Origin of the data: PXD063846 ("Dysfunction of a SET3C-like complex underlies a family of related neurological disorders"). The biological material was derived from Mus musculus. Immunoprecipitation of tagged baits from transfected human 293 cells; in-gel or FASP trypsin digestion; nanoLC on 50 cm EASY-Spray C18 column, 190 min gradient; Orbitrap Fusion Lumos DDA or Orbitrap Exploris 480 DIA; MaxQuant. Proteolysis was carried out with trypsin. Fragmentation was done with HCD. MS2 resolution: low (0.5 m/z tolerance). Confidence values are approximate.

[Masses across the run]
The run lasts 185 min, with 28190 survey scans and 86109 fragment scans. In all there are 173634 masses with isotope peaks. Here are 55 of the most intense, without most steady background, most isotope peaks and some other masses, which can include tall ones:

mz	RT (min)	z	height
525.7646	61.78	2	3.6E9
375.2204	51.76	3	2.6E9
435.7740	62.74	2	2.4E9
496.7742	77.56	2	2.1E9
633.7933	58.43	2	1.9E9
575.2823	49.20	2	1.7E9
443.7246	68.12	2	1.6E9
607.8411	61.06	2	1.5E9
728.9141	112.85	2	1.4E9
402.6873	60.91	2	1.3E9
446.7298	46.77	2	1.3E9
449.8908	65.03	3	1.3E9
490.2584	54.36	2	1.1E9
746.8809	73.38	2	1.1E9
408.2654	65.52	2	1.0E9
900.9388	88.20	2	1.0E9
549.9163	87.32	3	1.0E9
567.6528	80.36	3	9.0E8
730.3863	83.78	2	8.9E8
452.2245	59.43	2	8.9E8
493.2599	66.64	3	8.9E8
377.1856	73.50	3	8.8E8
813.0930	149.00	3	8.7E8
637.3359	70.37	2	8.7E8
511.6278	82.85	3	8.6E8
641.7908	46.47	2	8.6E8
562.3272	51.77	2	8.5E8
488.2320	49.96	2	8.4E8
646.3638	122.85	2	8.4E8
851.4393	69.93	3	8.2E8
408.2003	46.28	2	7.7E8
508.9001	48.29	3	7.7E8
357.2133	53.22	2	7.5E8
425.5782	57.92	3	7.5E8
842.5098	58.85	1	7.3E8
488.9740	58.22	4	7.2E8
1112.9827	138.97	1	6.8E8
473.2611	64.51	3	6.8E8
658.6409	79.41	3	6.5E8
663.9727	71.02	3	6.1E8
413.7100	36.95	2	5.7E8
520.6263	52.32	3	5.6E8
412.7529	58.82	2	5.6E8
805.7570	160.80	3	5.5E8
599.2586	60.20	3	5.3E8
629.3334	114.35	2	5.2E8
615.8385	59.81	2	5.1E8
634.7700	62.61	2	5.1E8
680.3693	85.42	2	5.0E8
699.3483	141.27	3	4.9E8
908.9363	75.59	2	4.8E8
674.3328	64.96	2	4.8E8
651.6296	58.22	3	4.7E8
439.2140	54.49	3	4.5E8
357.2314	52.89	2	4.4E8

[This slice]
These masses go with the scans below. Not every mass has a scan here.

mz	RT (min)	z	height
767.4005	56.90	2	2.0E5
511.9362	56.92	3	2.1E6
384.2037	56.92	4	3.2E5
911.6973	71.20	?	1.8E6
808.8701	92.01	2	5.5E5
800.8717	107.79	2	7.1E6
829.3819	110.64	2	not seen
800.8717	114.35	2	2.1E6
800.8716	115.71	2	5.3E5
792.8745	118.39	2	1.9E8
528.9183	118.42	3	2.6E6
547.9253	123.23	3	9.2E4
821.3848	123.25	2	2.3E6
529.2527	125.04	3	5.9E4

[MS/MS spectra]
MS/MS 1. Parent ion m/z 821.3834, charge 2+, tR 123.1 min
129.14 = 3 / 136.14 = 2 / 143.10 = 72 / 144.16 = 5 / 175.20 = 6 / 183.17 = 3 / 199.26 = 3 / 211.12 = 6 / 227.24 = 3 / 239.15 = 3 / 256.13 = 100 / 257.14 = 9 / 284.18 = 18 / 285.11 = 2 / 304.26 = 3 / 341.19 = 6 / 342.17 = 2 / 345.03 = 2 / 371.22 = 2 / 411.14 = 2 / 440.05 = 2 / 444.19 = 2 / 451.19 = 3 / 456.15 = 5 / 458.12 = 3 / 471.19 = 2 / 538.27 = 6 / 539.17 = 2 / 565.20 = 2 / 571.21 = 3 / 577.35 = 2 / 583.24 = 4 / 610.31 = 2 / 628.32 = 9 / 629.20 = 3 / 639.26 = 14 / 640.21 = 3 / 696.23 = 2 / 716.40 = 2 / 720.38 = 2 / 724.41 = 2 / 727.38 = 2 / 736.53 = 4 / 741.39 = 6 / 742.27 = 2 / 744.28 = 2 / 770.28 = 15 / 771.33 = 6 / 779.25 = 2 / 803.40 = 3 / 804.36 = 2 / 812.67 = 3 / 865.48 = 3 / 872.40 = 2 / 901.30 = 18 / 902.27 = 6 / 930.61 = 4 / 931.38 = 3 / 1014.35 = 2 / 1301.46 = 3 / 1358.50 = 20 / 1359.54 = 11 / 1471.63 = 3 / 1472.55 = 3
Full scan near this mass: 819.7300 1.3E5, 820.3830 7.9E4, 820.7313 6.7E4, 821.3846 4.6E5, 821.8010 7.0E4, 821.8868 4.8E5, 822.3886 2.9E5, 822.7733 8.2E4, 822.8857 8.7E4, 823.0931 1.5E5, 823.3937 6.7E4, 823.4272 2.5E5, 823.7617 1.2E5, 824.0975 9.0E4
Ion assignments: 175.20: y(1) +R | 304.26: y(2) +E | 451.19: y(3) +F | 538.27: y(4) +S | 639.26: y(5) +T | 770.28: y(6) +M | 901.30: y(7) +M | 1014.35: y(8) +L | 565.20: y(9)^2 +D | 1301.46: y(11) +DG | 1358.50: y(12) +G | 1471.63: y(13) +L | 736.53: y(13)^2 | 284.18: b(2) +(+57.02)-LL | 341.19: b(3) +G | 456.15: b(4) +D | 628.32: b(6) +GD | 741.39: b(7) +L | 872.40: b(8) +M | 610.31: b(6)-H2O | 143.10: a(1) | 256.13: a(2) | 539.17: y(4) iso1 | 629.20: b(6) iso1 | 640.21: y(5) iso1 | 742.27: b(7) iso1 | 771.33: y(6) iso1 | 902.27: y(7) iso1 | 1359.54: y(12) iso1 | 1472.55: y(13) iso1
Best hit: (+57.02)-LLGDGDLMMTSFER
Est. probability: 0.85
Other contenders: none found

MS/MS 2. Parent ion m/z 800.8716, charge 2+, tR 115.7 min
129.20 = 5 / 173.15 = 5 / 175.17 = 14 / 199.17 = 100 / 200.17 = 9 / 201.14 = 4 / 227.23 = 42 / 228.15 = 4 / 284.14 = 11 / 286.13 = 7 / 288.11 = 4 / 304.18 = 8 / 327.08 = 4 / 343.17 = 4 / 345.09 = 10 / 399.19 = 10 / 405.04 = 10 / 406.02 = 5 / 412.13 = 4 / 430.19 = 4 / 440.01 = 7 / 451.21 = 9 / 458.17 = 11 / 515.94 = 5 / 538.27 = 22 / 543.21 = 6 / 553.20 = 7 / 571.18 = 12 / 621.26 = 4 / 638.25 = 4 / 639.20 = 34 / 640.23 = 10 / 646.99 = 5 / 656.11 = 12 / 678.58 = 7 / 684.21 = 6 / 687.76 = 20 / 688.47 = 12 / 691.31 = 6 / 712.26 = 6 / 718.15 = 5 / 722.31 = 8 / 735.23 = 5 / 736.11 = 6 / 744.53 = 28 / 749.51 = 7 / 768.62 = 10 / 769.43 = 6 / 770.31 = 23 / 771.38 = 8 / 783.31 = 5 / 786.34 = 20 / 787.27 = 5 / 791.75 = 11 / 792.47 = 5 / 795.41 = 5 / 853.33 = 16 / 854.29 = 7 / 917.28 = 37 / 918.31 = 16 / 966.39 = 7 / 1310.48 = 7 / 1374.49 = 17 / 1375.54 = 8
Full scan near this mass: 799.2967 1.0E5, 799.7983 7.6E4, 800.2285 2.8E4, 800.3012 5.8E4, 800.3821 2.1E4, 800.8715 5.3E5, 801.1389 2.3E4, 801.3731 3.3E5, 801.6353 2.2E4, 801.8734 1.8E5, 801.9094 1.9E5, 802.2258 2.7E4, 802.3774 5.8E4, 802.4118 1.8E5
Compared with scan 1, the neutral mass is about 41.02 Da lighter. Recurring here: scan 1's y(1), y(2), y(3), y(4) and y(5).
Ion assignments: 175.17: y(1) +R | 304.18: y(2) +E | 451.21: y(3) +F | 538.27: y(4) +S | 639.20: y(5) +T | 786.34: y(6) +M(+15.99) | 917.28: y(7) +M | 515.94: y(8)^2 +L | 1374.49: y(12) | 687.76: y(12)^2 | 744.53: y(13)^2 +L | 227.23: b(2) +LL | 284.14: b(3) +G | 399.19: b(4) +D | 571.18: b(6) +GD | 684.21: b(7) +L | 286.13: y(2)-H2O | 621.26: y(5)-H2O | 553.20: b(6)-H2O | 199.17: a(2) | 543.21: a(6) | 791.75: parent-H2O^2 | 640.23: y(5) iso1 | 787.27: y(6) iso1 | 918.31: y(7) iso1 | 1375.54: y(12) iso1
Best hit: LLGDGDLMM(+15.99)TSFER
Est. probability: 0.75
Other contenders: LLGDGDLM(+15.99)MTSFER 0.25
The fragments leave the site open.

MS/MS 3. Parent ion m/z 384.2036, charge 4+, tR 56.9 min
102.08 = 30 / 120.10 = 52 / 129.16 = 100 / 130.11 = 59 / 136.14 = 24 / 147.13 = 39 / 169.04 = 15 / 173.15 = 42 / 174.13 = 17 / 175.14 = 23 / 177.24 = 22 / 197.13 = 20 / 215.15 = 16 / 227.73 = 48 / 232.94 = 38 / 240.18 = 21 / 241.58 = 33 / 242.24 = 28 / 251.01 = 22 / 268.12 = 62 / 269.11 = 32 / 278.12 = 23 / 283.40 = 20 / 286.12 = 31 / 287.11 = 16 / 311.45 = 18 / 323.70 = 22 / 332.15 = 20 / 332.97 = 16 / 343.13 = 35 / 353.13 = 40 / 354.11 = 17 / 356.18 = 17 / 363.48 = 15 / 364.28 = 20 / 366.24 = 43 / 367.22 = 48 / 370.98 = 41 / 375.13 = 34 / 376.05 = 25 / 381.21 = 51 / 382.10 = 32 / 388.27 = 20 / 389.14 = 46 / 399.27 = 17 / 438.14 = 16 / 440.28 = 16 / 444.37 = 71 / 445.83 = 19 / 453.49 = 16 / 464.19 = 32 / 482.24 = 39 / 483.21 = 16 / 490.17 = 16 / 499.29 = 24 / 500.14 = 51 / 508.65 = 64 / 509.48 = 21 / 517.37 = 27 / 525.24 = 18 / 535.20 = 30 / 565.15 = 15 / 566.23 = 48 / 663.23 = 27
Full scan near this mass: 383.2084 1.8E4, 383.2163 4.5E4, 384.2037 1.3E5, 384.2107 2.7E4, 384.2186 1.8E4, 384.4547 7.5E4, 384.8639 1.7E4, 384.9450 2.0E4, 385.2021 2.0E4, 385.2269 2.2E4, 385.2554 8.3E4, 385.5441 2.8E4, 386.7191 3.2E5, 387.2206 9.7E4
Ion assignments: 147.13: y(1) +K | 278.12: y(2) +M | 535.20: y(4) +EQ | 663.23: y(5) +K | 453.49: y(7)^2 +EL | 286.12: b(2) +ER | 399.27: b(3) +L | 565.15: b(9)^2 | 102.08: a(1) | 500.14: b(4) or b(8)^2
Best hit: ERLTEELKEQMK
Est. probability: 0.99
Other contenders: none found

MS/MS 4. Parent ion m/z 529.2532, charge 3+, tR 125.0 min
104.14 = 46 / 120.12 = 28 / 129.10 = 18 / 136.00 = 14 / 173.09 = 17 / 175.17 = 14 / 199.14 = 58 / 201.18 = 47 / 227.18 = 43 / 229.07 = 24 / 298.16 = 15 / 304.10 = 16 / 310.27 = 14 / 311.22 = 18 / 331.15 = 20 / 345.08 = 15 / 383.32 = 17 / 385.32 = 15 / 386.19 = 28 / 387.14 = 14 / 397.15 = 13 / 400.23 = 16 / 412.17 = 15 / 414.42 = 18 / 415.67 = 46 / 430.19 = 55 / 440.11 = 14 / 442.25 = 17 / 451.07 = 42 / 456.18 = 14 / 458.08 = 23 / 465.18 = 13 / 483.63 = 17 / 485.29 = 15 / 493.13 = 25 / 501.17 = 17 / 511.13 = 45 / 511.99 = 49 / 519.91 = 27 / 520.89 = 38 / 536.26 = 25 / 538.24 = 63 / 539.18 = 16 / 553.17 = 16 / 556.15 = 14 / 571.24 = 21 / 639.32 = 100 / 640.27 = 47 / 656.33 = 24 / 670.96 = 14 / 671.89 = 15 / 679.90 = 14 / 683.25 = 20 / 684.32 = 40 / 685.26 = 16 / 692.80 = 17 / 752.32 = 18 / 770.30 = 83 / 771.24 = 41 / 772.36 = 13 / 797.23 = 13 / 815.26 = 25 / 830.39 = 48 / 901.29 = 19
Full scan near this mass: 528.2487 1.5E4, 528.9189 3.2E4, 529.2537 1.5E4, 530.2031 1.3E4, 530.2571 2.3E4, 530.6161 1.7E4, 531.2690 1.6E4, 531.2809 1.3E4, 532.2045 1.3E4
Ion assignments: 175.17: y(1) +R | 304.10: y(2) +E | 538.24: y(4) +SF | 639.32: y(5) +T | 770.30: y(6) +M | 901.29: y(7) +M | 679.90: y(12)^2 | 227.18: b(2) +LL | 456.18: b(5) +GDG | 571.24: b(6) +D | 684.32: b(7) +L | 752.32: y(6)-H2O | 199.14: a(2) | 451.07: y(7)^2 or y(3) | 104.14: immonium M | 120.12: immonium F | 539.18: y(4) iso1 | 640.27: y(5) iso1 | 685.26: b(7) iso1 | 771.24: y(6) iso1
Best hit: LLGDGDLMMTSFER with an M+1 precursor
Est. probability: 0.99
Other contenders: none found

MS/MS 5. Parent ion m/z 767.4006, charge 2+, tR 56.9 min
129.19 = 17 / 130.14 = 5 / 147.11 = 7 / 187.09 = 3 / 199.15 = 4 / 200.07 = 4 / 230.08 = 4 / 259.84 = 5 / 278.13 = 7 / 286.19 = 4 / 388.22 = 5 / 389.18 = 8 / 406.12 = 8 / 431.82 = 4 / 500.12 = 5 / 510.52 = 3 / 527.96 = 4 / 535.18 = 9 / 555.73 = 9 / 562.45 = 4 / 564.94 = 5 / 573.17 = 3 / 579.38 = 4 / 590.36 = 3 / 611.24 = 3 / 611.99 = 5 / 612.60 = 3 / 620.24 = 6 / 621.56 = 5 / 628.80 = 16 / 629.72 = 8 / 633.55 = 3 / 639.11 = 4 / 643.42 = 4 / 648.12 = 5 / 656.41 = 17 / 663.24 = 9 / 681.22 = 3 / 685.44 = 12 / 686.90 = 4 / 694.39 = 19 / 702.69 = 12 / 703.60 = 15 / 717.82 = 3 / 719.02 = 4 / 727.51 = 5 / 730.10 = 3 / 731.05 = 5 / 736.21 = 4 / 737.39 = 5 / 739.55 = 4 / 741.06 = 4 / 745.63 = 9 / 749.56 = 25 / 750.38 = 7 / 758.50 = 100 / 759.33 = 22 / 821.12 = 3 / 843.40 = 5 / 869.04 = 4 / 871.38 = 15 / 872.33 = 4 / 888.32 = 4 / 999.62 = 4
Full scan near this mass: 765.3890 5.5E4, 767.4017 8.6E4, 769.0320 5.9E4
Same neutral mass as scan 3, in a different charge state and at about the same time. Recurring here: that scan's b(2), y(1), y(2), y(4) and y(5).
Ion assignments: 147.11: y(1) +K | 278.13: y(2) +M | 406.12: y(3) +Q | 535.18: y(4) +E | 663.24: y(5) +K | 286.19: b(2) +ER | 871.38: b(7) | 999.62: b(8) +K | 628.80: b(10)^2 +EQ | 129.19: y(1)-H2O | 388.22: y(3)-H2O | 611.24: b(5)-H2O | 685.44: b(11)-H2O^2 | 843.40: a(7) | 758.50: parent-H2O^2 | 872.33: b(7) iso1
Best hit: ERLTEELKEQMK
Est. probability: 0.99
Other contenders: none found

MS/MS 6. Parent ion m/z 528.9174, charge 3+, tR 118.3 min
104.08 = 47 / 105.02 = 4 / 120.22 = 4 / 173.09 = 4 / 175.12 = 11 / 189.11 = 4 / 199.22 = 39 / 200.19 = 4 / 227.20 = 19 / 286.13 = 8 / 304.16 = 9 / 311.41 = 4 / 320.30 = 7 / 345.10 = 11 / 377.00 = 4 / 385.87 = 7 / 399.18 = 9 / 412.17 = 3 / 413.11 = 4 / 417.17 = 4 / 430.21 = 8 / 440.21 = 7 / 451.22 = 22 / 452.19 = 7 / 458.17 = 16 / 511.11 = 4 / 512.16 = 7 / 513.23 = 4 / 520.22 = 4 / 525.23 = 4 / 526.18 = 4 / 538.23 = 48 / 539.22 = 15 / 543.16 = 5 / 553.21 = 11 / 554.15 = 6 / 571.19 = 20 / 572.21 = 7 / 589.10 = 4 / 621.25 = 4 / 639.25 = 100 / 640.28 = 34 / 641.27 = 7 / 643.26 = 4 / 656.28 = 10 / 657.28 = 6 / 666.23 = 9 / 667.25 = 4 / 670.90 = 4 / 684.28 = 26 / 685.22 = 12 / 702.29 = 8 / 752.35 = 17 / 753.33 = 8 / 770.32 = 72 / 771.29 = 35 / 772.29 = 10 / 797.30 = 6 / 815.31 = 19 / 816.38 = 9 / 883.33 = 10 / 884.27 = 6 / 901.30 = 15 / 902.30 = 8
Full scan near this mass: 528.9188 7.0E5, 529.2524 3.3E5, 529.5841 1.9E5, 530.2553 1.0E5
Compared with scan 1, this peptide measures about 57.02 Da lighter. The peaks in common include scan 1's y(1), y(2), y(3), y(4), y(5), y(6) and y(7). Shifted by that mass: that scan's b(2) to 227.20, b(4) to 399.18, b(6) to 571.19, b(7) to 684.28, b(8) to 815.31.
Ion assignments: 175.12: y(1) +R | 304.16: y(2) +E | 451.22: y(3) +F | 538.23: y(4) +S | 639.25: y(5) +T | 770.32: y(6) +M | 901.30: y(7) +M | 227.20: b(2) +LL | 399.18: b(4) +GD | 571.19: b(6) +GD | 684.28: b(7) +L | 815.31: b(8) +M | 520.22: y(4)-H2O | 621.25: y(5)-H2O | 752.35: y(6)-H2O | 883.33: y(7)-H2O | 553.21: b(6)-H2O | 666.23: b(7)-H2O | 797.30: b(8)-H2O | 199.22: a(2) | 104.08: immonium M | 452.19: y(3) iso1 | 539.22: y(4) iso1 | 572.21: b(6) iso1 | 640.28: y(5) iso1 | 667.25: b(7)-H2O iso1 | 685.22: b(7) iso1 | 771.29: y(6) iso1 | 816.38: b(8) iso1 | 884.27: y(7)-H2O iso1 | 902.30: y(7) iso1
Best hit: LLGDGDLMMTSFER
Est. probability: 0.99
Other contenders: none found

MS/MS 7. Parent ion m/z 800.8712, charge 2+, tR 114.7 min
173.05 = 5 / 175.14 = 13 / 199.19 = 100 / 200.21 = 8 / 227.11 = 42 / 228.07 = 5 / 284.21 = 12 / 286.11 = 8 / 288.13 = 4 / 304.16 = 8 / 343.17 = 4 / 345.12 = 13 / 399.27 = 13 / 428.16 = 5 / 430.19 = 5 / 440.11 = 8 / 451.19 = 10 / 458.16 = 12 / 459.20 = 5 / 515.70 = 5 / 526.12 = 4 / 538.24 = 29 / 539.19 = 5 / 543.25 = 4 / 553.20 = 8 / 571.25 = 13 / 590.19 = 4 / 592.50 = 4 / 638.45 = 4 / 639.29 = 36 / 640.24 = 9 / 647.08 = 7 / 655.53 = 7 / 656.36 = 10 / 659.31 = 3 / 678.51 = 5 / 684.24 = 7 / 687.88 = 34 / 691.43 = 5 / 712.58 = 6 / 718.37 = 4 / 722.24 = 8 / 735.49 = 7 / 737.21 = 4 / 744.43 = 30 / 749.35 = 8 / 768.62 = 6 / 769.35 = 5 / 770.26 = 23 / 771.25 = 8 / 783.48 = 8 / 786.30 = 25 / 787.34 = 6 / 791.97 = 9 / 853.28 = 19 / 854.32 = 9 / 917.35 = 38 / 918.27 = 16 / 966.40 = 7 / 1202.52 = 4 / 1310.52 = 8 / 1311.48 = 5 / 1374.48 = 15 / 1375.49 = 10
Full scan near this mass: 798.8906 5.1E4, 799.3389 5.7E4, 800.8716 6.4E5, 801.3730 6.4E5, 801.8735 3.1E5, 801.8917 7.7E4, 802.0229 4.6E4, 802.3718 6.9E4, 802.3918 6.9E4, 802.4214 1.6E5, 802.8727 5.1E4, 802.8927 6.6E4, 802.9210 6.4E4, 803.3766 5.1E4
Relative to scan 6, this peptide measures about 16.00 Da heavier. Shared peaks include scan 6's b(4), b(6), b(7), y(1), y(2), y(3), y(4) and y(5). Moved by the same mass: scan 6's y(6) to 786.30, y(7) to 917.35.
Ion assignments: 175.14: y(1) +R | 304.16: y(2) +E | 451.19: y(3) +F | 538.24: y(4) +S | 639.29: y(5) +T | 786.30: y(6) +M(+15.99) | 917.35: y(7) +M | 515.70: y(8)^2 +L | 1202.52: y(10) +GD | 659.31: y(11)^2 +D | 1374.48: y(12) +G | 687.88: y(12)^2 | 744.43: y(13)^2 +L | 227.11: b(2) +LL | 284.21: b(3) +G | 399.27: b(4) +D | 571.25: b(6) +GD | 684.24: b(7) +L | 286.11: y(2)-H2O | 769.35: y(6)-NH3 | 553.20: b(6)-H2O | 199.19: a(2) | 428.16: a(5) | 543.25: a(6) | 656.36: a(7) | 791.97: parent-H2O^2 | 539.19: y(4) iso1 | 640.24: y(5) iso1 | 918.27: y(7) iso1 | 1375.49: y(12) iso1
Best hit: LLGDGDLMM(+15.99)TSFER
Est. probability: 0.80
Other contenders: LLGDGDLM(+15.99)MTSFER 0.20
The fragments leave the site open.

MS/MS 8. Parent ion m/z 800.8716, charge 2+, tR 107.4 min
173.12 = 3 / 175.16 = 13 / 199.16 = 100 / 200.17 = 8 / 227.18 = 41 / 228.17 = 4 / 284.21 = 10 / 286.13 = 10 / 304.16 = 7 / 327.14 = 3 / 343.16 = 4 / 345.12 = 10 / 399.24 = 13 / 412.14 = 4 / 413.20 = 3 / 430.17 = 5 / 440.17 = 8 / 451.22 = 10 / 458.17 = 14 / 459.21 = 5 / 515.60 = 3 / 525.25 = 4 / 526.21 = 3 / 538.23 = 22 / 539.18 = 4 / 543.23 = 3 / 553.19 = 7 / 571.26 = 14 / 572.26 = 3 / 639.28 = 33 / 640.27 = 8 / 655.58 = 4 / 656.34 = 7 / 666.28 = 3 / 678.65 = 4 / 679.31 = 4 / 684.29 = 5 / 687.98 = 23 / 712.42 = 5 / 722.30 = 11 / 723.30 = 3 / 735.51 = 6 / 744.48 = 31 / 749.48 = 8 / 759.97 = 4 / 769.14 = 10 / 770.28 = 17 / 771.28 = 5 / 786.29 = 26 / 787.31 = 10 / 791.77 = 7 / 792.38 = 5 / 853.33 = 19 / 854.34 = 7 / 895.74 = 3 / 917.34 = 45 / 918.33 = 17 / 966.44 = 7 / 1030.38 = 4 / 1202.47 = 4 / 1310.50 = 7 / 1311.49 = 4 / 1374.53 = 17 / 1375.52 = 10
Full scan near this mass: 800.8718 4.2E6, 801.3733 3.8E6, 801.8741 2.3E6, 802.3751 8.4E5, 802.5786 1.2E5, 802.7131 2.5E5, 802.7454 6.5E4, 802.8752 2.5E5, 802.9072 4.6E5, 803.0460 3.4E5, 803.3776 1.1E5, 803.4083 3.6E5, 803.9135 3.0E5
Against scan 6, this peptide measures about 16.00 Da heavier. Recurring here: scan 6's b(4), b(6), b(7), y(1), y(2), y(3), y(4) and y(5). Moved by the same mass: scan 6's y(6) to 786.29, y(7) to 917.34.
Ion assignments: 175.16: y(1) +R | 304.16: y(2) +E | 451.22: y(3) +F | 538.23: y(4) +S | 639.28: y(5) +T | 786.29: y(6) +M(+15.99) | 917.34: y(7) +M | 1030.38: y(8) +L | 1202.47: y(10) +GD | 1374.53: y(12) +GD | 687.98: y(12)^2 | 744.48: y(13)^2 +L | 227.18: b(2) +LL | 284.21: b(3) +G | 399.24: b(4) +D | 571.26: b(6) +GD | 684.29: b(7) +L | 286.13: y(2)-H2O | 553.19: b(6)-H2O | 666.28: b(7)-H2O | 199.16: a(2) | 543.23: a(6) | 656.34: a(7) | 539.18: y(4) iso1 | 572.26: b(6) iso1 | 640.27: y(5) iso1 | 787.31: y(6) iso1 | 918.33: y(7) iso1 | 1375.52: y(12) iso1
Best hit: LLGDGDLMM(+15.99)TSFER
Est. probability: 0.70
Other contenders: LLGDGDLM(+15.99)MTSFER 0.30
The fragments leave the site open.

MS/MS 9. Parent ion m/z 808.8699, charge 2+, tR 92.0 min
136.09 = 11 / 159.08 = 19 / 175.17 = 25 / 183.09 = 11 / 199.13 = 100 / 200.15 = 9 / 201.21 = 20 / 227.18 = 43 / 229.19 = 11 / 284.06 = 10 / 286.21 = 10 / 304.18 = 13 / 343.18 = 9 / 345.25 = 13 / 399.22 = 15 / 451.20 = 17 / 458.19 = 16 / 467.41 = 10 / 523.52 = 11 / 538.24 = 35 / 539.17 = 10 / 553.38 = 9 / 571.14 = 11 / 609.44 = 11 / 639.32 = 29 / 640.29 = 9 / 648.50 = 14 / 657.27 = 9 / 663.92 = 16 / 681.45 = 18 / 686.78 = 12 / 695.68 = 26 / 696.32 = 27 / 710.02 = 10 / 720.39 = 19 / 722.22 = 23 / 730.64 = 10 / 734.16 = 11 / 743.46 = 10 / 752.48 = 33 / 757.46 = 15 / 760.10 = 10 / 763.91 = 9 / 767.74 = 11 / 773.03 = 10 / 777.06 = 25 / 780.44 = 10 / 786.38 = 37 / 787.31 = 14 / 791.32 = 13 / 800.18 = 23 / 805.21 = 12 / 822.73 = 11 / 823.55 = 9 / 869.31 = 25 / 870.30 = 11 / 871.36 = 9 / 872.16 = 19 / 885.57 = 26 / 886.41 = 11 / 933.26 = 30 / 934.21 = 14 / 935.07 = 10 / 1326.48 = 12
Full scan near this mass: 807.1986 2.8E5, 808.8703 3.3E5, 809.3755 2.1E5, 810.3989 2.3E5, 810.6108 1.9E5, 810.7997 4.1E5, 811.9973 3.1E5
Relative to scan 1, this peptide measures about 25.03 Da lighter. Recurring here: scan 1's y(1), y(2), y(3), y(4) and y(5).
Ion assignments: 175.17: y(1) +R | 304.18: y(2) +E | 451.20: y(3) +F | 538.24: y(4) +S | 639.32: y(5) +T | 786.38: y(6) +M(+15.99) | 933.26: y(7) +M(+15.99) | 467.41: y(7)^2 | 752.48: y(13)^2 | 227.18: b(2) +LL | 284.06: b(3) +G | 399.22: b(4) +D | 571.14: b(6) +GD | 199.13: a(2) | 539.17: y(4) iso1 | 640.29: y(5) iso1 | 787.31: y(6) iso1 | 934.21: y(7) iso1
Best hit: LLGDGDLM(+15.99)M(+15.99)TSFER
Est. probability: 0.99
Other contenders: none found

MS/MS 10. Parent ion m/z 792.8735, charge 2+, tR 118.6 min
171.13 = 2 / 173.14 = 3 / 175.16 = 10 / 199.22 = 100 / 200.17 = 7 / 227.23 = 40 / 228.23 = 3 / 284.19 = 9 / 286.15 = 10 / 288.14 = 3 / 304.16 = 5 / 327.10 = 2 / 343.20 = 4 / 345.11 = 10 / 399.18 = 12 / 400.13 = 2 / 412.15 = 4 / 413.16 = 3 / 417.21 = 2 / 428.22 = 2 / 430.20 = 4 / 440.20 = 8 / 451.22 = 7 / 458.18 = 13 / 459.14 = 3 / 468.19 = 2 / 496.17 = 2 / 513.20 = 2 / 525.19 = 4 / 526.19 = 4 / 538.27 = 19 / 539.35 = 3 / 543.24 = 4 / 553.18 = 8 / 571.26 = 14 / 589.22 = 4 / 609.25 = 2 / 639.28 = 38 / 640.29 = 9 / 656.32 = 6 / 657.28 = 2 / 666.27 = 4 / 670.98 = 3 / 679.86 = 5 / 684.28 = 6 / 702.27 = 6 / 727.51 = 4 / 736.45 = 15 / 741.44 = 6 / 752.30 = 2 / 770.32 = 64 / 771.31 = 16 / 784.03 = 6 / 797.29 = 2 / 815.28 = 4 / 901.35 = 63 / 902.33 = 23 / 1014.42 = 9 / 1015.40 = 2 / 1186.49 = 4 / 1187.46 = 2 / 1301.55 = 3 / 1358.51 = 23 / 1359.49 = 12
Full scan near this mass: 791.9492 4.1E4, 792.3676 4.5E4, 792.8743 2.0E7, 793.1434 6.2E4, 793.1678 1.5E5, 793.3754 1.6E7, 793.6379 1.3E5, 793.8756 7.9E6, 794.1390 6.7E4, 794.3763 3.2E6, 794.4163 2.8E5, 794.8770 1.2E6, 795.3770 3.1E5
Same neutral mass as scan 6, in a different charge state and at about the same time. Recurring here: that scan's b(8), y(1), y(2), y(3), y(4), y(5), y(6) and y(7).
Ion assignments: 175.16: y(1) +R | 304.16: y(2) +E | 451.22: y(3) +F | 538.27: y(4) +S | 639.28: y(5) +T | 770.32: y(6) +M | 901.35: y(7) +M | 1014.42: y(8) +L | 1186.49: y(10) +GD | 1301.55: y(11) +D | 1358.51: y(12) +G | 679.86: y(12)^2 | 736.45: y(13)^2 +L | 227.23: b(2) +LL | 284.19: b(3) +G | 399.18: b(4) +D | 571.26: b(6) +GD | 684.28: b(7) +L | 815.28: b(8) +M | 286.15: y(2)-H2O | 752.30: y(6)-H2O | 553.18: b(6)-H2O | 666.27: b(7)-H2O | 797.29: b(8)-H2O | 199.22: a(2) | 428.22: a(5) | 543.24: a(6) | 656.32: a(7) | 784.03: parent-H2O^2 | 400.13: b(4) iso1 | 539.35: y(4) iso1 | 640.29: y(5) iso1 | 771.31: y(6) iso1 | 902.33: y(7) iso1 | 1015.40: y(8) iso1 | 1187.46: y(10) iso1 | 1359.49: y(12) iso1
Best hit: LLGDGDLMMTSFER
Est. probability: 0.99
Other contenders: none found

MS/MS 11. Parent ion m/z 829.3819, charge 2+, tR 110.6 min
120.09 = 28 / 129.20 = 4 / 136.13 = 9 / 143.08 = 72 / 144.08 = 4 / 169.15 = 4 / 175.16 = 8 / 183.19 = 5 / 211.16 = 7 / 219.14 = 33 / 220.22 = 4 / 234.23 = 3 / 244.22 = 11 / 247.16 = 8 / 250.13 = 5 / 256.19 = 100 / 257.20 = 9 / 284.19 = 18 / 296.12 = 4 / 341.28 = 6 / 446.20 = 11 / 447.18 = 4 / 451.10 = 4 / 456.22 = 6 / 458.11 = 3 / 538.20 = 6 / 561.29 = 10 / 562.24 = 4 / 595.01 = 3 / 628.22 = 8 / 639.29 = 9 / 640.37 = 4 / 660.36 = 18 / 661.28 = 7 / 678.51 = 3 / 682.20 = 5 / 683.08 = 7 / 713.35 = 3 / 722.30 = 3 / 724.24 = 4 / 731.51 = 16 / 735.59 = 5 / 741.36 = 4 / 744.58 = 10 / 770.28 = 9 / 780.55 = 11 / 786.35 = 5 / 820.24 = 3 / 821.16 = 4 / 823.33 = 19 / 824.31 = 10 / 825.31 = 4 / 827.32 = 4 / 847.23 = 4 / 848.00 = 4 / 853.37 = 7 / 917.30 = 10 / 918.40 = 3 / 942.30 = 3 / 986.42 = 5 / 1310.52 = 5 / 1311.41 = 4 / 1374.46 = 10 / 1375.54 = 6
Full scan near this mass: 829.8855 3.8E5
Ion assignments: 175.16: y(1) +R | 451.10: y(3) +FE | 538.20: y(4) +S | 639.29: y(5) +T | 770.28: y(6) +M | 917.30: y(7) +M(+15.99) | 1374.46: y(12) | 744.58: y(13)^2 +L | 284.19: b(2) +(+57.02)-LL | 341.28: b(3) +G | 456.22: b(4) +D | 628.22: b(6) +GD | 741.36: b(7) +L | 143.08: a(1) | 256.19: a(2) | 713.35: a(7) | 120.09: immonium F | 640.37: y(5) iso1 | 918.40: y(7) iso1 | 1375.54: y(12) iso1
Best hit: (+57.02)-LLGDGDLM(+15.99)MTSFER
Est. probability: 0.45
Other contenders: (+57.02)-LLGDGDLMM(+15.99)TSFER 0.40
The fragments leave the site open.

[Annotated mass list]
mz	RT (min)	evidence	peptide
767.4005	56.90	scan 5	ERLTEELKEQMK
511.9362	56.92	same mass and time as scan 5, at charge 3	ERLTEELKEQMK
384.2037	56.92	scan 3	ERLTEELKEQMK
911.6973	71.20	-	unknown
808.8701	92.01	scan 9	LLGDGDLM(+15.99)M(+15.99)TSFER
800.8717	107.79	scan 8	LLGDGDLMM(+15.99)TSFER (site uncertain)
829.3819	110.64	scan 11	(+57.02)-LLGDGDLM(+15.99)MTSFER (site uncertain)
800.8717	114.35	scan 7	LLGDGDLMM(+15.99)TSFER (site uncertain)
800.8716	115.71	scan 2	LLGDGDLMM(+15.99)TSFER (site uncertain)
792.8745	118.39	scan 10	LLGDGDLMMTSFER
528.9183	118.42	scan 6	LLGDGDLMMTSFER
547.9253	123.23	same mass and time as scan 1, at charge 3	(+57.02)-LLGDGDLMMTSFER
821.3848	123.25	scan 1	(+57.02)-LLGDGDLMMTSFER
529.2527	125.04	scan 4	LLGDGDLMMTSFER with an M+1 precursor